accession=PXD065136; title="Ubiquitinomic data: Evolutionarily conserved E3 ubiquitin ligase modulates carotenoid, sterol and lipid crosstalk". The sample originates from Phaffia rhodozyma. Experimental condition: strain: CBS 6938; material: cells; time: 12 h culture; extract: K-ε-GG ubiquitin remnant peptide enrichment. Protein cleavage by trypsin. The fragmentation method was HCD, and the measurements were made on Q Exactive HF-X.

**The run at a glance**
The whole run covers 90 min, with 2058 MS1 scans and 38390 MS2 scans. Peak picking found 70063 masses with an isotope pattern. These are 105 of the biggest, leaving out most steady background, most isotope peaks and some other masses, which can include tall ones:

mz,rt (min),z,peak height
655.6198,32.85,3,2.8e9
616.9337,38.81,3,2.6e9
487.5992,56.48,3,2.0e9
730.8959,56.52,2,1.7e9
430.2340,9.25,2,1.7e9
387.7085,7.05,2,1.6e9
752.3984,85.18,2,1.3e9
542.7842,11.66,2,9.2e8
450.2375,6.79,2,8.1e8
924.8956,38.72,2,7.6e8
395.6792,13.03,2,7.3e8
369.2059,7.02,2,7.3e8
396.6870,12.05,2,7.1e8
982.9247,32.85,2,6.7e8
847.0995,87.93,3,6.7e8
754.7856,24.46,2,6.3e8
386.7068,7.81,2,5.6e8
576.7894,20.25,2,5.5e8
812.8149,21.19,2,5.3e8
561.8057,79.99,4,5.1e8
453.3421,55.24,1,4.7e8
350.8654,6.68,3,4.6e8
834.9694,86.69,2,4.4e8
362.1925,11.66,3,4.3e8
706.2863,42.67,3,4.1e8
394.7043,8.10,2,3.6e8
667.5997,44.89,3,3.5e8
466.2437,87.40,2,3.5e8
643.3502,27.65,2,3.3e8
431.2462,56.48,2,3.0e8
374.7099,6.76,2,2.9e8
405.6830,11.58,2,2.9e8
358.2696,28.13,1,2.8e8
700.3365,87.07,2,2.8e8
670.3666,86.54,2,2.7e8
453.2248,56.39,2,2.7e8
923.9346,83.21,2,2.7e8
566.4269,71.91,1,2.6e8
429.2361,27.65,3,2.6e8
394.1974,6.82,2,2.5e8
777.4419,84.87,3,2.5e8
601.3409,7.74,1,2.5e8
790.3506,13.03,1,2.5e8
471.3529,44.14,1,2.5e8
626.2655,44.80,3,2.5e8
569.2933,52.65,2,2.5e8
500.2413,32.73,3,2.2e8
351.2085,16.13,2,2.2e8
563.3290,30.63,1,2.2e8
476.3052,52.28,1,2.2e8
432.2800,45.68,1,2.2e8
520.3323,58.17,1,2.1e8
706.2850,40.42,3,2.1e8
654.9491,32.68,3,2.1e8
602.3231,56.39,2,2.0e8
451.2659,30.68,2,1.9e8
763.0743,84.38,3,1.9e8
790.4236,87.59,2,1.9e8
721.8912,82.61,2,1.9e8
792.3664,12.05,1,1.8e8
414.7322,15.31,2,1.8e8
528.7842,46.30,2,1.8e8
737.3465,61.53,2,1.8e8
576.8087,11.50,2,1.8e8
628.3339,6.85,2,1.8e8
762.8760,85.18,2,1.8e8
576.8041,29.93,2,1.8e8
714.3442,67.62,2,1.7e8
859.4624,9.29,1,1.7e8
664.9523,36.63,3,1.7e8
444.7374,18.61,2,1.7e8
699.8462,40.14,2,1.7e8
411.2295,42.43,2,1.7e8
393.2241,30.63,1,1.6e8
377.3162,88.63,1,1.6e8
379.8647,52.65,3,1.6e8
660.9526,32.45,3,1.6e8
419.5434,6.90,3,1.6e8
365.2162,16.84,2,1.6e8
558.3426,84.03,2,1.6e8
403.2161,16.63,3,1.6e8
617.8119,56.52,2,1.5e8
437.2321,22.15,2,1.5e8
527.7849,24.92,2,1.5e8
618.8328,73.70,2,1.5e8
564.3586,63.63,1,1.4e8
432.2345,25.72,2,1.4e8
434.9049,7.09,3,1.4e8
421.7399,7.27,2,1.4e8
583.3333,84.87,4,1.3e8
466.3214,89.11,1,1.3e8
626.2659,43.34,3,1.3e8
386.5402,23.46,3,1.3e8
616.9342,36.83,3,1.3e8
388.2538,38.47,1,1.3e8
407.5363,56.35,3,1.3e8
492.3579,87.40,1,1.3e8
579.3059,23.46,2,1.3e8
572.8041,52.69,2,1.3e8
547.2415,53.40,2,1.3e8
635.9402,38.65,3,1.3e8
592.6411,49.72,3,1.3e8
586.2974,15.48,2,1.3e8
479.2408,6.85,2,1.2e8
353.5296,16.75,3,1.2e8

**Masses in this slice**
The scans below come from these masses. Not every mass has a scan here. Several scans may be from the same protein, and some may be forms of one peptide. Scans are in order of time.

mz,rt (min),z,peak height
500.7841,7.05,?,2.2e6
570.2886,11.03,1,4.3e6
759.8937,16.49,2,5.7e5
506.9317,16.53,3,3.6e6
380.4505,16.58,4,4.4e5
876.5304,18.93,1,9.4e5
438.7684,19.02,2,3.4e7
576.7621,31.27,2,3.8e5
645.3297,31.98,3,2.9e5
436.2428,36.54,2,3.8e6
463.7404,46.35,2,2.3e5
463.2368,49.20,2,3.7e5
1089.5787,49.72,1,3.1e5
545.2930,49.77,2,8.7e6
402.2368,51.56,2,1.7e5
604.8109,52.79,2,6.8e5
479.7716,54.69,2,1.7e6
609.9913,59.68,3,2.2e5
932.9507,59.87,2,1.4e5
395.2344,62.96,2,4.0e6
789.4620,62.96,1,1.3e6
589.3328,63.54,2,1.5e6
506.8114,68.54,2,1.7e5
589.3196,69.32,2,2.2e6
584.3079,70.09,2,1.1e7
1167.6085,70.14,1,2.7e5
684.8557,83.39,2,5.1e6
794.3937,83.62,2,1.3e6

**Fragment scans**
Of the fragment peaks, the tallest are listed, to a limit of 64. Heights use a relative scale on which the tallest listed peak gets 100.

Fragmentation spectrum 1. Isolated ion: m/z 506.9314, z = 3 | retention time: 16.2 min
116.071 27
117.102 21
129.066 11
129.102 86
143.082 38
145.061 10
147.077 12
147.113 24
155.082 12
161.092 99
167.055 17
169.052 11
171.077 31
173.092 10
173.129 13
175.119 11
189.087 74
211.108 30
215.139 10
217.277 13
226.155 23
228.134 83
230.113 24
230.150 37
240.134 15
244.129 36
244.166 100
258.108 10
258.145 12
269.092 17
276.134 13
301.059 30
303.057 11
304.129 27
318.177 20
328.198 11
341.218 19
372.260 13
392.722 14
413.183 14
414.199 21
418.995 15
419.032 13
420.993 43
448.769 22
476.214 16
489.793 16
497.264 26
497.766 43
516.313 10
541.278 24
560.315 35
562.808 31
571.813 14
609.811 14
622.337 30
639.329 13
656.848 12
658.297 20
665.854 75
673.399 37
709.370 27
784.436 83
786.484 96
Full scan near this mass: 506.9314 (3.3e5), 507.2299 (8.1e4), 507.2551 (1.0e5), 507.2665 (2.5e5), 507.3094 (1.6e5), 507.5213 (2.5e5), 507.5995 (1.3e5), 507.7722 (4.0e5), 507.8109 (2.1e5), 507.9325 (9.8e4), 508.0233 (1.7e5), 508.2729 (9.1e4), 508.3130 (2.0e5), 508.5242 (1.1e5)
Match: TSSTETKPWEKPK, probability 0.99
Source protein: rRNA processing protein Rrp5 (A0A0F7SEG1, Phaffia rhodozyma)
Peaks accounted for: 244.17: y2 | 161.09: a2 | 129.10: y1-H2O | 784.44: y6 | 665.85: y11 2+ | 189.09: b2 | 171.08: b2-H2O | 562.81: y9-H2O 2+ | 622.34: y10 2+ | 709.37: y12 2+ | 147.11: y1 | 541.28: int KPWE | 226.16: y2-H2O | 571.81: y9 2+ | 413.18: int PWE | 392.72: y6 2+ | 372.26: y3 | 656.85: y11-H2O 2+ | 258.11: b3-H2O

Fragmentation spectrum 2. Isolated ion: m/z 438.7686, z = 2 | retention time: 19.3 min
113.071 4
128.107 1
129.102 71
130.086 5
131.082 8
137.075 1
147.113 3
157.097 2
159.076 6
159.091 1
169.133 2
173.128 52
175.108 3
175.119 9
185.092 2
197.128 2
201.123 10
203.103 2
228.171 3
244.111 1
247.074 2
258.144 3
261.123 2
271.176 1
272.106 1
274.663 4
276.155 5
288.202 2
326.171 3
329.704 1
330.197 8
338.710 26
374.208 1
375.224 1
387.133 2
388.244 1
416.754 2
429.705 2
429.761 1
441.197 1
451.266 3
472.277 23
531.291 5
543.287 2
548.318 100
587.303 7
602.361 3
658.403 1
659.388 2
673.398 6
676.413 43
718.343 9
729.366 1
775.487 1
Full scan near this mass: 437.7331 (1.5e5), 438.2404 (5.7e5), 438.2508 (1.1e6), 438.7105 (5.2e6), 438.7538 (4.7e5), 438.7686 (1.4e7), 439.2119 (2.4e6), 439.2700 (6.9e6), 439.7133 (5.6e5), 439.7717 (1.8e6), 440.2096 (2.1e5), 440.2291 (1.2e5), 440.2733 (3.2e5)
Match: TVKPYLR, probability 0.99
Source protein: Cysteine peroxiredoxin (A0A0F7SJU4, Phaffia rhodozyma)
Peaks accounted for: 548.32: y4 | 173.13: a2 | 676.41: y5 | 338.71: y5 2+ | 201.12: b2 | 175.12: y1 | 330.20: y5-NH3 2+ | 531.29: y4-NH3 | 274.66: y4 2+ | 451.27: y3 | 228.17: int VK | 659.39: y5-NH3 | 261.12: int PY | 288.20: y2 | 374.21: int PYL | 271.18: y2-NH3 | 775.49: y6 | 388.24: y6 2+ | 429.76: p-H2O 2+

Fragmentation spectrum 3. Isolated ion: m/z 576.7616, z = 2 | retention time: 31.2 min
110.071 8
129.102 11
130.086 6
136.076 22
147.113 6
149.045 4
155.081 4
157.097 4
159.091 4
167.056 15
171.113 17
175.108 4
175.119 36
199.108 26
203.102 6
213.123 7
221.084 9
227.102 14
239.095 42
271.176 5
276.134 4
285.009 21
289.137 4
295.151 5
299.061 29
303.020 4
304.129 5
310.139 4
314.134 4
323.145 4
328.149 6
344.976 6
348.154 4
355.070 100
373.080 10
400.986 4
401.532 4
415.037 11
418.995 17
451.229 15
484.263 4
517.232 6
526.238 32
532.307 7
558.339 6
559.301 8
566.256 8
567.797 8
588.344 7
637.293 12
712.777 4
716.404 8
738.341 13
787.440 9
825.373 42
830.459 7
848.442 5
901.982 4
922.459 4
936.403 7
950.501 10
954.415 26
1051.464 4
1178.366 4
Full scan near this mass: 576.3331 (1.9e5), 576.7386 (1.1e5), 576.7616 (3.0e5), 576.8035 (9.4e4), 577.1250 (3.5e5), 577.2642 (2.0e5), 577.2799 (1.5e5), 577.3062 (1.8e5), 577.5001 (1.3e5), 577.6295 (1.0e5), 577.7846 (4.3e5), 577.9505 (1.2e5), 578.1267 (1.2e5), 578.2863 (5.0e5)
Match: TPESTADFER, probability 0.99
Source protein: rRNA processing protein Rrp5 (A0A0F7SEG1, Phaffia rhodozyma)
Peaks accounted for: 825.37: y7 | 175.12: y1 | 526.24: y9 2+ | 199.11: b2 | 954.42: y8 | 171.11: a2 | 451.23: y3 | 738.34: y6 | 637.29: y5 | 566.26: y4 | 936.40: y8-H2O | 517.23: y9-H2O 2+ | 328.15: b3 | 314.13: int PES | 1051.46: y9 | 310.14: b3-H2O

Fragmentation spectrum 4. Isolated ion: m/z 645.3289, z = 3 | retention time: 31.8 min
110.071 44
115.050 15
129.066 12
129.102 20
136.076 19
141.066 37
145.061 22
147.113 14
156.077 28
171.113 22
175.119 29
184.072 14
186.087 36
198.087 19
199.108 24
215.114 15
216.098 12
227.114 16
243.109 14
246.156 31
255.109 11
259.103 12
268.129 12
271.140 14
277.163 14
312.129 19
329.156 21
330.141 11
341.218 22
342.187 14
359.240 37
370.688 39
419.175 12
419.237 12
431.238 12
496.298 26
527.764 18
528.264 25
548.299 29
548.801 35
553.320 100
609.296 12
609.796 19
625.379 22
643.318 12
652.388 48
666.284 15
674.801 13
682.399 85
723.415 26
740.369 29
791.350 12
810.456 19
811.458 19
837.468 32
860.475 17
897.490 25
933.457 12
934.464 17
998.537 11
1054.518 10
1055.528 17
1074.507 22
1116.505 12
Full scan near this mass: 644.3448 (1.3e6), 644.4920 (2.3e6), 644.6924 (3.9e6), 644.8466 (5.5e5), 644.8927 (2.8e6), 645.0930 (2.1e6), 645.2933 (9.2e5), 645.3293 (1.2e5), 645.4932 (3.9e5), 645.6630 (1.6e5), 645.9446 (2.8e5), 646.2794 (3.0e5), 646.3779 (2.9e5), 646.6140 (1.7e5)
Match: RGDPAIIHPSVSNDEAQK, probability 0.90
Source protein: Cysteine peroxiredoxin (A0A0F7SJU4, Phaffia rhodozyma)
Peaks accounted for: 110.07: imm(H) | 156.08: b3-H2O 2+ | 723.42: b7 | 1074.51: y10 | 329.16: b3 | 129.10: y1-H2O | 312.13: b3-NH3 | 860.48: b8 | 147.11: y1 | 791.35: y7

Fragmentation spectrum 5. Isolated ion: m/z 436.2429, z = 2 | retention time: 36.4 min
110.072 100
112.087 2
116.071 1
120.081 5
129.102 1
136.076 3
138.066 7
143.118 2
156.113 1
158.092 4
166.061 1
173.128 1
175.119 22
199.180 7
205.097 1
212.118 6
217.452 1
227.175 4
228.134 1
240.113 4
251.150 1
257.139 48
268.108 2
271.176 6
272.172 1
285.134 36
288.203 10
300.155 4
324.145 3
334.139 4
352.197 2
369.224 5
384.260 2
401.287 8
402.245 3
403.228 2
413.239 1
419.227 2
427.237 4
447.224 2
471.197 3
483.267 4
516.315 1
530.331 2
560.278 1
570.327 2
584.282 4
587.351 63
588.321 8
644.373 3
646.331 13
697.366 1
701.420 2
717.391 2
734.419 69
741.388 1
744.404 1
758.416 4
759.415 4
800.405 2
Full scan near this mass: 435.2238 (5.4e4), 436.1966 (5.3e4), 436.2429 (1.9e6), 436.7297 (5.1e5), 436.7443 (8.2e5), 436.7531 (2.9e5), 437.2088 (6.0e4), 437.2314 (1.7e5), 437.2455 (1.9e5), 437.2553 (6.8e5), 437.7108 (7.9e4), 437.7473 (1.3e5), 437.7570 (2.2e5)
Match: HFGEILR, probability 0.99
Source protein: Cysteine peroxiredoxin (A0A0F7SJU4, Phaffia rhodozyma)
Peaks accounted for: 110.07: imm(H) | 734.42: y6 | 587.35: y5 | 257.14: a2 | 285.13: b2 | 175.12: y1 | 288.20: y2 | 401.29: y3 | 199.18: int IL-CO | 271.18: y2-NH3 | 120.08: imm(F) | 334.14: int FGE | 427.24: p-H2O 2+ | 227.18: int IL | 584.28: b5 | 158.09: y1-NH3 | 300.16: int GEI | 324.15: b3-H2O | 471.20: b4 | 447.22: int FGEI | 530.33: y4 | 717.39: y6-NH3 | 570.33: y5-NH3 | 112.09: imm(R-NH3) | 384.26: y3-NH3 | 205.10: int FG | 413.24: int GEIL | 697.37: b6

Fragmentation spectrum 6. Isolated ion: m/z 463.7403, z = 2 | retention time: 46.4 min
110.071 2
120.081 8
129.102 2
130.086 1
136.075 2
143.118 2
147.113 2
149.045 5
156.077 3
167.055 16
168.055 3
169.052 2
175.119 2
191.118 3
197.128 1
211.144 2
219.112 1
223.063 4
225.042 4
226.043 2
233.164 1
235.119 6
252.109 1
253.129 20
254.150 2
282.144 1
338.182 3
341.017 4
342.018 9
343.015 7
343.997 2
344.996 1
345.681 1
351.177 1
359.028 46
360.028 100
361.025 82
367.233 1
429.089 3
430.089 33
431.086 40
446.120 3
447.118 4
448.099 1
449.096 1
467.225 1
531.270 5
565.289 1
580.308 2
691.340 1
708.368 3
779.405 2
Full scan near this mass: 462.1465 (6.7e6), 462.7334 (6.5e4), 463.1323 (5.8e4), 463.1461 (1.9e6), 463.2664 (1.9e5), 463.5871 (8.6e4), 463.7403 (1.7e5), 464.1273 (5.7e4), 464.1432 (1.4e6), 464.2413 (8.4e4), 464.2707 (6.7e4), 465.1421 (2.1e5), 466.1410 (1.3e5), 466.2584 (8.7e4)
Match: FAQLEYR, probability 0.90
Source protein: rRNA processing protein Rrp5 (A0A0F7SEG1, Phaffia rhodozyma)
Peaks accounted for: 120.08: imm(F) | 708.37: y5 | 338.18: y2 | 191.12: a2 | 779.41: y6 | 580.31: y4 | 175.12: y1 | 136.08: imm(Y) | 467.23: y3 | 282.14: y4-NH3 2+ | 345.68: y5-H2O 2+ | 219.11: b2 | 691.34: y5-NH3

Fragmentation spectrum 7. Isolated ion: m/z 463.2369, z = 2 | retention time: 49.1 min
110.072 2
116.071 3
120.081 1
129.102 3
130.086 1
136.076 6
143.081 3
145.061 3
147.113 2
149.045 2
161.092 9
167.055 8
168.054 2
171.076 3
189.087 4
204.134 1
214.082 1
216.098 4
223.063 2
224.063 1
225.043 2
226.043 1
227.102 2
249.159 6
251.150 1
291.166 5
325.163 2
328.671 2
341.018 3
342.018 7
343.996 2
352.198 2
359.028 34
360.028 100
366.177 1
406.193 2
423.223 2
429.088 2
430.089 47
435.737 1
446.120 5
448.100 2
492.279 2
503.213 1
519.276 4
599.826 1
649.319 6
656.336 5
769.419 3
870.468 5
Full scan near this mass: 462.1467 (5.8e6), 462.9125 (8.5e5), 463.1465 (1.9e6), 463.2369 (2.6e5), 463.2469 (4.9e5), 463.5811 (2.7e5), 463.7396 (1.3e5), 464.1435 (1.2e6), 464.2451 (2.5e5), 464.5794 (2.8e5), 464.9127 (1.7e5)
Match: LYPEFEK, probability 0.90
Source protein: Cysteine peroxiredoxin (A0A0F7SJU4, Phaffia rhodozyma)
Peaks accounted for: 136.08: imm(Y) | 249.16: a2 | 649.32: y5 | 129.10: y1-H2O | 147.11: y1 | 406.19: y3-NH3 | 423.22: y3 | 325.16: y5 2+ | 130.09: y1-NH3 | 120.08: imm(F)

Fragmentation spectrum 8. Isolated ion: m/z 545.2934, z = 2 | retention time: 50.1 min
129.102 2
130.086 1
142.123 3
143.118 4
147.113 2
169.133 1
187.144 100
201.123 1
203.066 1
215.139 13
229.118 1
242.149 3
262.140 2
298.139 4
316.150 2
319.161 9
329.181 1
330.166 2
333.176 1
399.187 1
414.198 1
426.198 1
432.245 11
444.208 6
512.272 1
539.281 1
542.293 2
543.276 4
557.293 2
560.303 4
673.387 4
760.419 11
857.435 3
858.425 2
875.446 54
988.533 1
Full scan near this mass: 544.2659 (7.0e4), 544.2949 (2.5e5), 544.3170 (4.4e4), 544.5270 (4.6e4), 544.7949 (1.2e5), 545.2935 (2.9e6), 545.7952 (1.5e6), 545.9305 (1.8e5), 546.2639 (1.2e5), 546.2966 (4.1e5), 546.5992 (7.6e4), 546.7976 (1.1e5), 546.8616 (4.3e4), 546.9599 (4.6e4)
Match: TIDSLQLGDK, probability 0.99
Source protein: Cysteine peroxiredoxin (A0A0F7SJU4, Phaffia rhodozyma)
Peaks accounted for: 187.14: a2 | 875.45: y8 | 215.14: b2 | 432.25: y4 | 760.42: y7 | 319.16: y3 | 444.21: int DSLQ | 673.39: y6 | 560.30: y5 | 298.14: int IDS-H2O | 543.28: y5-NH3 | 857.44: y8-H2O | 242.15: int LQ | 330.17: b3 | 316.15: int IDS | 147.11: y1 | 858.43: y8-NH3 | 129.10: y1-H2O | 542.29: y5-H2O | 262.14: y2 | 229.12: int ID | 988.53: y9 | 414.20: int QLGD | 201.12: int SL | 203.07: int DS | 329.18: int SLQ | 512.27: b5-H2O | 130.09: y1-NH3 | 399.19: b4-H2O

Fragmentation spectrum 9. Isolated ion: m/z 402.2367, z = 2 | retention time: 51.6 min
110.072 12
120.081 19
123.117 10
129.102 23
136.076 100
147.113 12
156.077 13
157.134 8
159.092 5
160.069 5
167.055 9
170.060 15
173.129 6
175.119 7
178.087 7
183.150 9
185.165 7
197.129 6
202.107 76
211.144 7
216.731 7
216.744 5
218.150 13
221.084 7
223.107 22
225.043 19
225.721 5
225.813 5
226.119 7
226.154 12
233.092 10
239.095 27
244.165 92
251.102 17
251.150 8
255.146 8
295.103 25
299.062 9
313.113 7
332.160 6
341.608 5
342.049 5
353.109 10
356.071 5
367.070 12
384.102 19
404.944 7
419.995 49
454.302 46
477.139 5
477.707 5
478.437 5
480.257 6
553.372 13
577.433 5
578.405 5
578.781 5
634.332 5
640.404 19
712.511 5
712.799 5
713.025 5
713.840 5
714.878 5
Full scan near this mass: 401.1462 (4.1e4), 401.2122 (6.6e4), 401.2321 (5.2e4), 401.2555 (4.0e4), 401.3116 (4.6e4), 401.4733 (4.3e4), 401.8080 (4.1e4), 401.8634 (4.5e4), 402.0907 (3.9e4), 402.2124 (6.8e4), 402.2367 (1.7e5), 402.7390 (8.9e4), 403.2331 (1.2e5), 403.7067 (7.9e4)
Match: YSVPLPK, probability 0.99
Source protein: Ribosome biogenesis protein NSA2 homolog (A0A0F7SFP4, Phaffia rhodozyma)
Peaks accounted for: 136.08: imm(Y) | 244.17: y2 | 454.30: y4 | 129.10: y1-H2O | 223.11: a2 | 640.40: y6 | 251.10: b2 | 553.37: y5 | 147.11: y1 | 226.15: y2-H2O | 233.09: b2-H2O | 332.16: b3-H2O

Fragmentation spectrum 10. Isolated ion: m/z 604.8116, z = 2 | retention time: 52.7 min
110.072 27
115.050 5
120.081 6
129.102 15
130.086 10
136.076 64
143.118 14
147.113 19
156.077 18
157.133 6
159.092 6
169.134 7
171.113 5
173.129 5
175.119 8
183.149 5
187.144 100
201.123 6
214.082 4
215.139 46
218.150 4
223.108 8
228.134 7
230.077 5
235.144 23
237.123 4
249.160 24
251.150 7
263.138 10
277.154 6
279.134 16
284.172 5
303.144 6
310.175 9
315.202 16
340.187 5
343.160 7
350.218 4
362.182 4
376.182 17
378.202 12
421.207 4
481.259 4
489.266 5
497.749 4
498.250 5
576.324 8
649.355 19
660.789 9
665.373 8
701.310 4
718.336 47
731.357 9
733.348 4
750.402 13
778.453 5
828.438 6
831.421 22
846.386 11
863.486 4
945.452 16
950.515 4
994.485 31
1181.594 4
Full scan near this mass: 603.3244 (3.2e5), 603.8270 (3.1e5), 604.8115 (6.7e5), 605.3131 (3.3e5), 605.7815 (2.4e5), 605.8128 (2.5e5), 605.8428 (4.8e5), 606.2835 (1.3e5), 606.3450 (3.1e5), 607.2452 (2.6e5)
Match: GGGSSLTPLEYK, probability 0.99
Source protein: rRNA processing protein Rrp5 (A0A0F7SEG1, Phaffia rhodozyma)
Peaks accounted for: 136.08: imm(Y) | 649.36: y5 | 147.11: y1 | 129.10: y1-H2O | 750.40: y6 | 130.09: y1-NH3 | 310.18: y2 | 115.05: b2 | 863.49: y7 | 950.52: y8 | 421.21: y3-H2O

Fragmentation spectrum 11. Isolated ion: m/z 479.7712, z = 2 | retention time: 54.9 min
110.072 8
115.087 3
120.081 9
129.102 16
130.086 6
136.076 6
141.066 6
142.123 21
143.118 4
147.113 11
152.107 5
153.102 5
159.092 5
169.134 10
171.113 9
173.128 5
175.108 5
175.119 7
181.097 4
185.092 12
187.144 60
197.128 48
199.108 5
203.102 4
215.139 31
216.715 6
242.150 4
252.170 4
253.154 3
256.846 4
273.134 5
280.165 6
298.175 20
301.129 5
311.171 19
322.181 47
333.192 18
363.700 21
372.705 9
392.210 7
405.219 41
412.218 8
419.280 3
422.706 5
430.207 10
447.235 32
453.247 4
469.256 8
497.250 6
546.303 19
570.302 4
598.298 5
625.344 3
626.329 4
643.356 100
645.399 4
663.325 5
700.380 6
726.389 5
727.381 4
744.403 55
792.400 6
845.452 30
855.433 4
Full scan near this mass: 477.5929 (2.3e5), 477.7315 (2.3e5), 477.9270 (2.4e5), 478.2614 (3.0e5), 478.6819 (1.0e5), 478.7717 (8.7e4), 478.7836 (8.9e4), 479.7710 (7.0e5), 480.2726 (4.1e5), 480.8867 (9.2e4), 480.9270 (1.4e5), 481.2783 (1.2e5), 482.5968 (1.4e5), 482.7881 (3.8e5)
Match: ITTPVNWK, probability 0.99
Source protein: Cysteine peroxiredoxin (A0A0F7SJU4, Phaffia rhodozyma)
Peaks accounted for: 643.36: y5 | 187.14: a2 | 744.40: y6 | 197.13: b2-H2O | 322.18: y5 2+ | 447.24: y3 | 215.14: b2 | 845.45: y7 | 363.70: y6-H2O 2+ | 298.18: b3-H2O | 546.30: y4 | 311.17: int PVN | 333.19: y2 | 129.10: y1-H2O | 185.09: int TT-H2O | 147.11: y1 | 430.21: y3-NH3 | 171.11: int TP-CO | 372.71: y6 2+ | 412.22: int TPVN | 497.25: int PVNW | 130.09: y1-NH3 | 726.39: y6-H2O | 273.13: int NW-CO | 159.09: imm(W) | 301.13: int NW | 175.11: int TT-CO | 199.11: int TP | 626.33: y5-NH3 | 727.38: y6-NH3 | 203.10: int TT | 181.10: int TP-H2O

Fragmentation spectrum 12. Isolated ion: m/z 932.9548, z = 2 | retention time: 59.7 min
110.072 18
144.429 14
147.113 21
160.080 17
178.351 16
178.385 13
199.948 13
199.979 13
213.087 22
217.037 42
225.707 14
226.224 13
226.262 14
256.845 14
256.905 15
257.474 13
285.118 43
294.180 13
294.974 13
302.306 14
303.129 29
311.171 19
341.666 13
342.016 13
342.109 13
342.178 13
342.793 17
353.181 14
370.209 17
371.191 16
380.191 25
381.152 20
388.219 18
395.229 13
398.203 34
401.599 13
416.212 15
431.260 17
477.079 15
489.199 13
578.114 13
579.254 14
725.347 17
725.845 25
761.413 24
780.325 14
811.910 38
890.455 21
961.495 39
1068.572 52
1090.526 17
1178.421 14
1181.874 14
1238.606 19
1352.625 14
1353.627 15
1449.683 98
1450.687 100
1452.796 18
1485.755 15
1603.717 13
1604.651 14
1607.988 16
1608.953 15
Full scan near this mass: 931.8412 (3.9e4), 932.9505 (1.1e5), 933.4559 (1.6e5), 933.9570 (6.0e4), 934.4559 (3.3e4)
Match: LGSSAPDFEAETTQGNIK, probability 0.90
Source protein: Cysteine peroxiredoxin (A0A0F7SJU4, Phaffia rhodozyma)
Peaks accounted for: 1450.69: y13 13C | 1449.68: y13 | 961.50: y9 | 398.20: b5-H2O | 303.13: int GSSA | 725.85: y13 2+ 13C | 761.41: y7 | 147.11: y1 | 890.46: y8 | 388.22: a5 | 725.35: y13 2+ | 431.26: y4 | 1090.53: y10 | 1353.63: y12 13C | 416.21: b5 | 1352.63: y12 | 489.20: int PDFE

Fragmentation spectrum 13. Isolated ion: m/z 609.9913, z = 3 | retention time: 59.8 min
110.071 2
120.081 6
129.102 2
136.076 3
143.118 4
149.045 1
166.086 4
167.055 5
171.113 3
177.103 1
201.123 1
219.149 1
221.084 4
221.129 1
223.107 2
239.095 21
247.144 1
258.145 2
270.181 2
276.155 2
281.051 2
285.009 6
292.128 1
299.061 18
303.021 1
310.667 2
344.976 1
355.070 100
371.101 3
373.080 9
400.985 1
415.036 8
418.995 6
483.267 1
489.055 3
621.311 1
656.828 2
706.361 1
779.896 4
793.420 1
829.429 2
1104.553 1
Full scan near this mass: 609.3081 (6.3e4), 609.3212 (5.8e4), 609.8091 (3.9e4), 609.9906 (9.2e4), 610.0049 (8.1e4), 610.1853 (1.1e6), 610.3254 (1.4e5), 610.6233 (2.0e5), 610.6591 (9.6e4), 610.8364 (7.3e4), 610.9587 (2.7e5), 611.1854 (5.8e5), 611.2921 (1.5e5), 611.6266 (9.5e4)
Match: GLVFVAHGLSQAEKDEK, probability 0.90
Source protein: rRNA processing protein Rrp5 (A0A0F7SEG1, Phaffia rhodozyma)
Peaks accounted for: 120.08: imm(F) | 779.90: y14 2+ | 143.12: a2 | 171.11: b2 | 829.43: y15 2+ | 129.10: y1-H2O | 276.16: y2 | 656.83: y12 2+ | 258.15: y2-H2O | 270.18: b3 | 110.07: imm(H) | 706.36: y13 2+ | 1104.55: y10 | 621.31: y11 2+

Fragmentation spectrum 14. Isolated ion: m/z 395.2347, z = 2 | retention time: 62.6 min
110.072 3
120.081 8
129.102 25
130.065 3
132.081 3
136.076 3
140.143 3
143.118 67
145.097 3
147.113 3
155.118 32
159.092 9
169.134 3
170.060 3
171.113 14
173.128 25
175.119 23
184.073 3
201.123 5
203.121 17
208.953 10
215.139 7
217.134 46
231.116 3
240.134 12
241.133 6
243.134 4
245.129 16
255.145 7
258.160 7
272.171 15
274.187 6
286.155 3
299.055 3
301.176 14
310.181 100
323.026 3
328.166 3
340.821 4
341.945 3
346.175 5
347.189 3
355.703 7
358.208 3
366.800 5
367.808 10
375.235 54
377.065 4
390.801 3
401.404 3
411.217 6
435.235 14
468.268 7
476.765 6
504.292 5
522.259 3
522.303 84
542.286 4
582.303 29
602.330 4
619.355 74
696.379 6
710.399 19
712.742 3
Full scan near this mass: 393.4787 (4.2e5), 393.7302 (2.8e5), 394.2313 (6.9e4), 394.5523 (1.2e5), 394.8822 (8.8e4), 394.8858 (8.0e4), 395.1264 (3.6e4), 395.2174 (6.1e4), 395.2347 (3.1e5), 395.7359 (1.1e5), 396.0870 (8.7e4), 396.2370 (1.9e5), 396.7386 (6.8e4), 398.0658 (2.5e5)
Match: GLPFTVR, probability 0.85
Source protein: Cysteine peroxiredoxin (A0A0F7SJU4, Phaffia rhodozyma)
Peaks accounted for: 310.18: y5 2+ | 522.30: y4 | 619.36: y5 | 143.12: a2 | 375.24: y3 | 217.13: int PF-CO | 173.13: int TV-CO | 175.12: y1 | 245.13: int PF | 171.11: b2 | 301.18: y5-H2O 2+ | 120.08: imm(F) | 274.19: y2 | 201.12: int TV | 346.18: int PFT | 504.29: y4-H2O | 602.33: y5-NH3 | 358.21: y3-NH3 | 328.17: int PFT-H2O

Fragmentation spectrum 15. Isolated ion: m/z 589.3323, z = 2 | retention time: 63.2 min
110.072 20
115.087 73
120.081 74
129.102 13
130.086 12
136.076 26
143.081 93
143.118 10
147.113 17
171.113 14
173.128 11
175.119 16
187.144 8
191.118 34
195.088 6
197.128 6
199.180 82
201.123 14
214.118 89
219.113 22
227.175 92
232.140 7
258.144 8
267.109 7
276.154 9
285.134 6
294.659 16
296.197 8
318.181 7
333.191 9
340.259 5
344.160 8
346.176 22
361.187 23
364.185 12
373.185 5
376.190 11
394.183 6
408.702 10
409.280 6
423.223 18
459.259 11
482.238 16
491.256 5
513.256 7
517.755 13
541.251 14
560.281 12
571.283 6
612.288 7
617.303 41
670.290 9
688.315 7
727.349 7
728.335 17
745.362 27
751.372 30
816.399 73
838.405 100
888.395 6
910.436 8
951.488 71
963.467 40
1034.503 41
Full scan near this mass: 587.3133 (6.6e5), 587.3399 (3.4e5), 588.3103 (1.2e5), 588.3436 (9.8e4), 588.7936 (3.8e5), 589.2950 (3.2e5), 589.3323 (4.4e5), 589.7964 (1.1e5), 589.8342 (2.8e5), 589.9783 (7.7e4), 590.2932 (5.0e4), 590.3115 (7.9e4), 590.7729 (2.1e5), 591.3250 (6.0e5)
Match: LLISYPASTGR, probability 0.99
Source protein: Cysteine peroxiredoxin (A0A0F7SJU4, Phaffia rhodozyma)
Peaks accounted for: 838.41: y8 | 227.18: b2 | 199.18: a2 | 951.49: y9 | 751.37: y7 | 136.08: imm(Y) | 346.18: int ISY-H2O | 175.12: y1 | 294.66: y6 2+ | 364.19: int ISY | 376.19: y7 2+ | 333.19: y3 | 232.14: y2 | 409.28: b4-H2O | 571.28: y6-NH3 | 340.26: b3 | 491.26: y5

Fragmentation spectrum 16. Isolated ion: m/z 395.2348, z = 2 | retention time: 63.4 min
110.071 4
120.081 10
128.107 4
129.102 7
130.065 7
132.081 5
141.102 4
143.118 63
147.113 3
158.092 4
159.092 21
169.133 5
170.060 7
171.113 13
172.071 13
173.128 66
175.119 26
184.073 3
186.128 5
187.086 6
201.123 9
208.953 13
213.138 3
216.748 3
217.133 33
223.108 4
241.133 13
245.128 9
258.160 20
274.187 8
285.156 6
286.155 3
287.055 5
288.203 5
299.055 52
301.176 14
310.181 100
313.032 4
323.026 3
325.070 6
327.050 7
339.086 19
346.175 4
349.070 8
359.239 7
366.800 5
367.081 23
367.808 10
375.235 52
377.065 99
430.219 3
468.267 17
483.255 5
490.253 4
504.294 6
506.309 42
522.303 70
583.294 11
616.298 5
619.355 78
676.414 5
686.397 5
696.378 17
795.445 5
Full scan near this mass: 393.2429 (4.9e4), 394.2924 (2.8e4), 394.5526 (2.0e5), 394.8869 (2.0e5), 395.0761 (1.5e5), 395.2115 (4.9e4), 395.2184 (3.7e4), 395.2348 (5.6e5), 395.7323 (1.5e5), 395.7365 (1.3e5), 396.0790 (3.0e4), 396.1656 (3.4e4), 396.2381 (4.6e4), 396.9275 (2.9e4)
Same precursor as scan 14. Shared peaks include that scan's b2, y1, y2, y3, y4, y5 and y5 2+.
Match: GLPFTVR, probability 0.85
Source protein: Cysteine peroxiredoxin (A0A0F7SJU4, Phaffia rhodozyma)
Peaks accounted for: 310.18: y5 2+ | 619.36: y5 | 522.30: y4 | 173.13: int TV-CO | 143.12: a2 | 375.24: y3 | 217.13: int PF-CO | 175.12: y1 | 301.18: y5-H2O 2+ | 171.11: b2 | 120.08: imm(F) | 245.13: int PF | 201.12: int TV | 274.19: y2 | 504.29: y4-H2O | 158.09: y1-NH3 | 346.18: int PFT

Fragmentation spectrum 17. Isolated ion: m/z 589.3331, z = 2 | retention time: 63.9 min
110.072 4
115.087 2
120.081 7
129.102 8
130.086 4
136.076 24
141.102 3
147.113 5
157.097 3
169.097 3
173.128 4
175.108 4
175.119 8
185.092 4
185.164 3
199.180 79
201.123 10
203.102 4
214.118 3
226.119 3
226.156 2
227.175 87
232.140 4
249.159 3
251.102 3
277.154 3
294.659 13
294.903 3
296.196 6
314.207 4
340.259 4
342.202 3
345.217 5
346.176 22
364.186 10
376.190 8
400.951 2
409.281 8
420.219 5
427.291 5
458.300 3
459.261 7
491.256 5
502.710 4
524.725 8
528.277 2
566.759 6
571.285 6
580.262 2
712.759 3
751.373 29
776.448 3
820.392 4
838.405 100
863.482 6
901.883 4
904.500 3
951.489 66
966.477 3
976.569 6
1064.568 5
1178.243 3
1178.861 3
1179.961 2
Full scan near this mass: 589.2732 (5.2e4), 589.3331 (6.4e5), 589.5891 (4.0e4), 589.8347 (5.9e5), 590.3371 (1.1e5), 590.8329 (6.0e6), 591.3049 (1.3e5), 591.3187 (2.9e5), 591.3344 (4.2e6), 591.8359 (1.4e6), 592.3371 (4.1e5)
Same precursor as scan 15. Recurring here: scan 15's y1, y2, y5, y6 2+, y7, y7 2+, y8 and y9.
Match: LLISYPASTGR, probability 0.99
Source protein: Cysteine peroxiredoxin (A0A0F7SJU4, Phaffia rhodozyma)
Peaks accounted for: 838.41: y8 | 227.18: b2 | 199.18: a2 | 951.49: y9 | 751.37: y7 | 136.08: imm(Y) | 346.18: int ISY-H2O | 294.66: y6 2+ | 364.19: int ISY | 201.12: int IS | 376.19: y7 2+ | 175.12: y1 | 409.28: b4-H2O | 571.29: y6-NH3 | 296.20: int LIS-H2O | 1064.57: y10 | 491.26: y5 | 420.22: y4 | 427.29: b4 | 173.13: int IS-CO | 340.26: b3 | 232.14: y2 | 820.39: y8-H2O | 314.21: int LIS | 251.10: int SY | 169.10: int PA | 141.10: int PA-CO

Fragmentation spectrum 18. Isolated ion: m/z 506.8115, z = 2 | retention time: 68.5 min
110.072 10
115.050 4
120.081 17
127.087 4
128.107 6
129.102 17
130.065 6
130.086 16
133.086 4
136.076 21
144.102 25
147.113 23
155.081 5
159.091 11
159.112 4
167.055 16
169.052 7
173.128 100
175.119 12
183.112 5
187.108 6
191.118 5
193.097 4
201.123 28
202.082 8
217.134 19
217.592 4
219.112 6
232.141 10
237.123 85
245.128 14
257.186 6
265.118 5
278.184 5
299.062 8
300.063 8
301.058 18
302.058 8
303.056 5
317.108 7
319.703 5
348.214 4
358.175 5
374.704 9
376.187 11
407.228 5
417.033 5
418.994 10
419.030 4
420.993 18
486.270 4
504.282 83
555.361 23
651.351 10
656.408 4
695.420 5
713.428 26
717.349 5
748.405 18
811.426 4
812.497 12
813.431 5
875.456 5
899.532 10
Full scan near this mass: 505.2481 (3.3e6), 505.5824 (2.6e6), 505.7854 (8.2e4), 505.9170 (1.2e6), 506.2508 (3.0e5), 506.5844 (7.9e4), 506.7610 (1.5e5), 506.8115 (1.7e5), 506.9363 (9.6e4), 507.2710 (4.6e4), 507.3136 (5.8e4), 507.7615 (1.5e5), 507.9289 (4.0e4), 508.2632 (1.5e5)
Match: LSVGTPLLGR, probability 0.99
Source protein: rRNA processing protein Rrp5 (A0A0F7SEG1, Phaffia rhodozyma)
Peaks accounted for: 173.13: a2 | 201.12: b2 | 713.43: y7 | 555.36: y5 | 175.12: y1 | 812.50: y8 | 232.14: y2 | 899.53: y9 | 695.42: y7-H2O | 278.18: y5 2+ | 183.11: b2-H2O | 319.70: y6-H2O 2+ | 656.41: y6 | 348.21: y7-H2O 2+
Probable co-eluting peptide: TYPFPPYK (2+, m/z 506.76): 147.11: y1 | 265.12: b2 | 407.23: y3 | 504.28: y4 | 651.35: y5 | 748.41: y6

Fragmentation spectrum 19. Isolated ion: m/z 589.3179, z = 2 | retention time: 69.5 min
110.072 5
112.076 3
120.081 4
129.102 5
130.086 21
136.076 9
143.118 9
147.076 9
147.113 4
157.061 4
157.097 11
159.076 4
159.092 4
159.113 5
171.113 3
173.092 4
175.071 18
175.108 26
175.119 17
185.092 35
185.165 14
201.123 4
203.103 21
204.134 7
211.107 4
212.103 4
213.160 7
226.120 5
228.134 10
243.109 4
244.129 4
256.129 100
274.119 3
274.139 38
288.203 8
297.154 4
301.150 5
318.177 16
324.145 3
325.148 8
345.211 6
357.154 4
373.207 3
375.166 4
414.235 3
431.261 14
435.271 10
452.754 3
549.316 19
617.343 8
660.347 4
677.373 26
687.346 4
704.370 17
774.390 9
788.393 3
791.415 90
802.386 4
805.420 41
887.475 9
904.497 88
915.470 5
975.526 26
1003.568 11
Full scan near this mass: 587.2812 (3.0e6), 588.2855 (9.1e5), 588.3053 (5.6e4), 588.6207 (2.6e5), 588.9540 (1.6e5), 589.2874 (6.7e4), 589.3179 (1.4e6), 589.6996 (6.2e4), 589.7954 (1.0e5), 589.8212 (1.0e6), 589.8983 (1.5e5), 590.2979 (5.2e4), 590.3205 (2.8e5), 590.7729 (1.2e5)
Match: SSVLNQNFLR, probability 0.99
Source protein: rRNA processing protein Rrp5 (A0A0F7SEG1, Phaffia rhodozyma)
Peaks accounted for: 256.13: b3-H2O | 791.42: y6 | 904.50: y7 | 274.14: b3 | 677.37: y5 | 549.32: y4 | 175.07: b2 | 175.12: y1 | 185.17: int VL-CO | 1003.57: y8 | 228.13: int LN | 435.27: y3 | 774.39: y6-NH3 | 887.48: y7-NH3 | 147.08: a2 | 288.20: y2 | 213.16: int VL | 157.06: b2-H2O | 120.08: imm(F) | 660.35: y5-NH3 | 357.15: int NQN | 243.11: int NQ | 414.24: int SVLN | 452.75: y7 2+

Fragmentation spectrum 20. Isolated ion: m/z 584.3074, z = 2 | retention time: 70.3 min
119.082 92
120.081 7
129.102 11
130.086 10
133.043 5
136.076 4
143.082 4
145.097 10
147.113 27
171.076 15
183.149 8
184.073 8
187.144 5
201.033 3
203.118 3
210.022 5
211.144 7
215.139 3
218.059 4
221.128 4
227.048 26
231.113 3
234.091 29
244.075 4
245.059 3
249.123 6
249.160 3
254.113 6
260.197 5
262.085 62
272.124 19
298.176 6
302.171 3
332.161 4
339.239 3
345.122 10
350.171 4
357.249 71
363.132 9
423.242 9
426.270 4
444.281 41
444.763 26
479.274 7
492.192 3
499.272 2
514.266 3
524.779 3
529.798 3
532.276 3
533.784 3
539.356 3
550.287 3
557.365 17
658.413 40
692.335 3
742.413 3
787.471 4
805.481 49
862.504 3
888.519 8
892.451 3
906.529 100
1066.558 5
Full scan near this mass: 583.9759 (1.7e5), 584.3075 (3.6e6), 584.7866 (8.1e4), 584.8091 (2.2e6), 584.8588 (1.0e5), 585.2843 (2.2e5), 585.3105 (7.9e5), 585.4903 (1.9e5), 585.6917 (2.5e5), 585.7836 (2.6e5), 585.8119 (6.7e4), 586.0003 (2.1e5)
Match: TC(cam)TFTLSPIK, probability 0.99
Source protein: rRNA processing protein Rrp5 (A0A0F7SEG1, Phaffia rhodozyma)
Peaks accounted for: 906.53: y8 | 357.25: y3 | 262.09: b2 | 805.48: y7 | 444.28: y4 | 658.41: y6 | 234.09: a2 | 147.11: y1 | 444.76: y8-H2O 2+ | 557.37: y5 | 129.10: y1-H2O | 130.09: y1-NH3 | 345.12: b3-H2O | 363.13: b3 | 183.15: int PI-CO | 888.52: y8-H2O | 211.14: int PI | 120.08: imm(F) | 249.12: int TF | 298.18: int LSP | 1066.56: y9 | 187.14: int TL-CO | 260.20: y2 | 133.04: imm(C(cam)) | 221.13: int TF-CO | 244.08: b2-H2O | 350.17: int TFT | 787.47: y7-H2O | 426.27: y4-H2O | 332.16: int TFT-H2O | 215.14: int TL | 339.24: y3-H2O | 524.78: y9-H2O 2+ | 533.78: y9 2+ | 492.19: b4-H2O | 539.36: y5-H2O | 231.11: int TF-H2O | 302.17: int TLS

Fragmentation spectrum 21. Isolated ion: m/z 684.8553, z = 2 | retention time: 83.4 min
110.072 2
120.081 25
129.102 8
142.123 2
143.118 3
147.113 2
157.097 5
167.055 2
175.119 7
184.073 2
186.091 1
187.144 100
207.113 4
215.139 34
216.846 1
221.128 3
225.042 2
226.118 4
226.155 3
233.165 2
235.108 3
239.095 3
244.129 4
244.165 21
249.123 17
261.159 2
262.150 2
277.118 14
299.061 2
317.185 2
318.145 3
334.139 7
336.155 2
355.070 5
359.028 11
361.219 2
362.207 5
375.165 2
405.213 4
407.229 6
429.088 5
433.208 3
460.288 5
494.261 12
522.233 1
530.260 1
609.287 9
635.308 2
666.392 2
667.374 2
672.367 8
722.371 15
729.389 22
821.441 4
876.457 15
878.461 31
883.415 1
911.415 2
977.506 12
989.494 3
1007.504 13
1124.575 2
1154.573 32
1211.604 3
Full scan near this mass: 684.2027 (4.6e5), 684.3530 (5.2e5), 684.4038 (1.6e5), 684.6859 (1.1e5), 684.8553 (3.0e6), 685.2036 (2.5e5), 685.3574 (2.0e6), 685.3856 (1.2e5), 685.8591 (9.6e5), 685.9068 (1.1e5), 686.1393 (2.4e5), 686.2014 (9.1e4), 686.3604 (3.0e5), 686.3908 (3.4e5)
Match: TIFEGVIDSYPK, probability 0.99
Source protein: rRNA processing protein Rrp5 (A0A0F7SEG1, Phaffia rhodozyma)
Peaks accounted for: 187.14: a2 | 215.14: b2 | 1154.57: y10 | 878.46: y8 | 120.08: imm(F) | 244.17: y2 | 249.12: int FE-CO | 722.37: y6 | 277.12: int FE | 1007.50: y9 | 494.26: y4 | 609.29: y5 | 129.10: y1-H2O | 334.14: int FEG | 407.23: y3 | 157.10: int GV | 362.21: b3 | 821.44: y7 | 226.16: y2-H2O | 433.21: int FEGV | 989.49: y9-H2O | 147.11: y1 | 233.17: int IF-CO | 261.16: int IF | 530.26: b5-H2O

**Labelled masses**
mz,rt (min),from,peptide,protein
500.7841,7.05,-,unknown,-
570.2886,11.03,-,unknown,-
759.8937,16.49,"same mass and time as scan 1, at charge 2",TSSTETKPWEKPK,rRNA processing protein Rrp5 (A0A0F7SEG1)
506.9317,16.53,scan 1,TSSTETKPWEKPK,rRNA processing protein Rrp5 (A0A0F7SEG1)
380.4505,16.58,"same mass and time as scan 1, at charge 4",TSSTETKPWEKPK,rRNA processing protein Rrp5 (A0A0F7SEG1)
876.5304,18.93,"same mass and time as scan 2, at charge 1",TVKPYLR,Cysteine peroxiredoxin (A0A0F7SJU4)
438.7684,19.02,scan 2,TVKPYLR,Cysteine peroxiredoxin (A0A0F7SJU4)
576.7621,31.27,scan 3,TPESTADFER,rRNA processing protein Rrp5 (A0A0F7SEG1)
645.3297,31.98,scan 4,RGDPAIIHPSVSNDEAQK,Cysteine peroxiredoxin (A0A0F7SJU4)
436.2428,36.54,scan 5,HFGEILR,Cysteine peroxiredoxin (A0A0F7SJU4)
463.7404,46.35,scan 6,FAQLEYR,rRNA processing protein Rrp5 (A0A0F7SEG1)
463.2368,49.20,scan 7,LYPEFEK,Cysteine peroxiredoxin (A0A0F7SJU4)
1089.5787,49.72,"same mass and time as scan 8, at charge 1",TIDSLQLGDK,Cysteine peroxiredoxin (A0A0F7SJU4)
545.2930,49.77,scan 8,TIDSLQLGDK,Cysteine peroxiredoxin (A0A0F7SJU4)
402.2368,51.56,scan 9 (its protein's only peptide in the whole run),YSVPLPK,Ribosome biogenesis protein NSA2 homolog (A0A0F7SFP4) (rests on one peptide)
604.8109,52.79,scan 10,GGGSSLTPLEYK,rRNA processing protein Rrp5 (A0A0F7SEG1)
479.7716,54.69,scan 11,ITTPVNWK,Cysteine peroxiredoxin (A0A0F7SJU4)
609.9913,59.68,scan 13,GLVFVAHGLSQAEKDEK,rRNA processing protein Rrp5 (A0A0F7SEG1)
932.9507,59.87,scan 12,LGSSAPDFEAETTQGNIK,Cysteine peroxiredoxin (A0A0F7SJU4)
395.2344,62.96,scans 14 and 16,GLPFTVR,Cysteine peroxiredoxin (A0A0F7SJU4)
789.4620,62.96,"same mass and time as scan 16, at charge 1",GLPFTVR,Cysteine peroxiredoxin (A0A0F7SJU4)
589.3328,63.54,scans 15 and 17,LLISYPASTGR,Cysteine peroxiredoxin (A0A0F7SJU4)
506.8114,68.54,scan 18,LSVGTPLLGR,rRNA processing protein Rrp5 (A0A0F7SEG1)
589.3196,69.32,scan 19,SSVLNQNFLR,rRNA processing protein Rrp5 (A0A0F7SEG1)
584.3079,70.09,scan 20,TC(cam)TFTLSPIK,rRNA processing protein Rrp5 (A0A0F7SEG1)
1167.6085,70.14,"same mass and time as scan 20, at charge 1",TC(cam)TFTLSPIK,rRNA processing protein Rrp5 (A0A0F7SEG1)
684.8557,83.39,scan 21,TIFEGVIDSYPK,rRNA processing protein Rrp5 (A0A0F7SEG1)
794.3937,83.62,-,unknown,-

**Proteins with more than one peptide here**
- Scans 1, 3, 6, 10, 13, 18, 19, 20 and 21: 9 peptides of rRNA processing protein Rrp5 (A0A0F7SEG1, Phaffia rhodozyma). These scans cover residues 28-40, 64-75, 139-148, 337-346, 534-543, 810-826, 1067-1076, 1233-1239 and 1248-1259 of its 1353 residues.
- Scans 2, 4, 5, 7, 8, 11, 12, 14, 15, 16 and 17: 9 peptides of Cysteine peroxiredoxin (A0A0F7SJU4, Phaffia rhodozyma). These scans cover residues 6-23, 56-62, 124-130, 143-170, 173-198 and 205-211 of its 221 residues.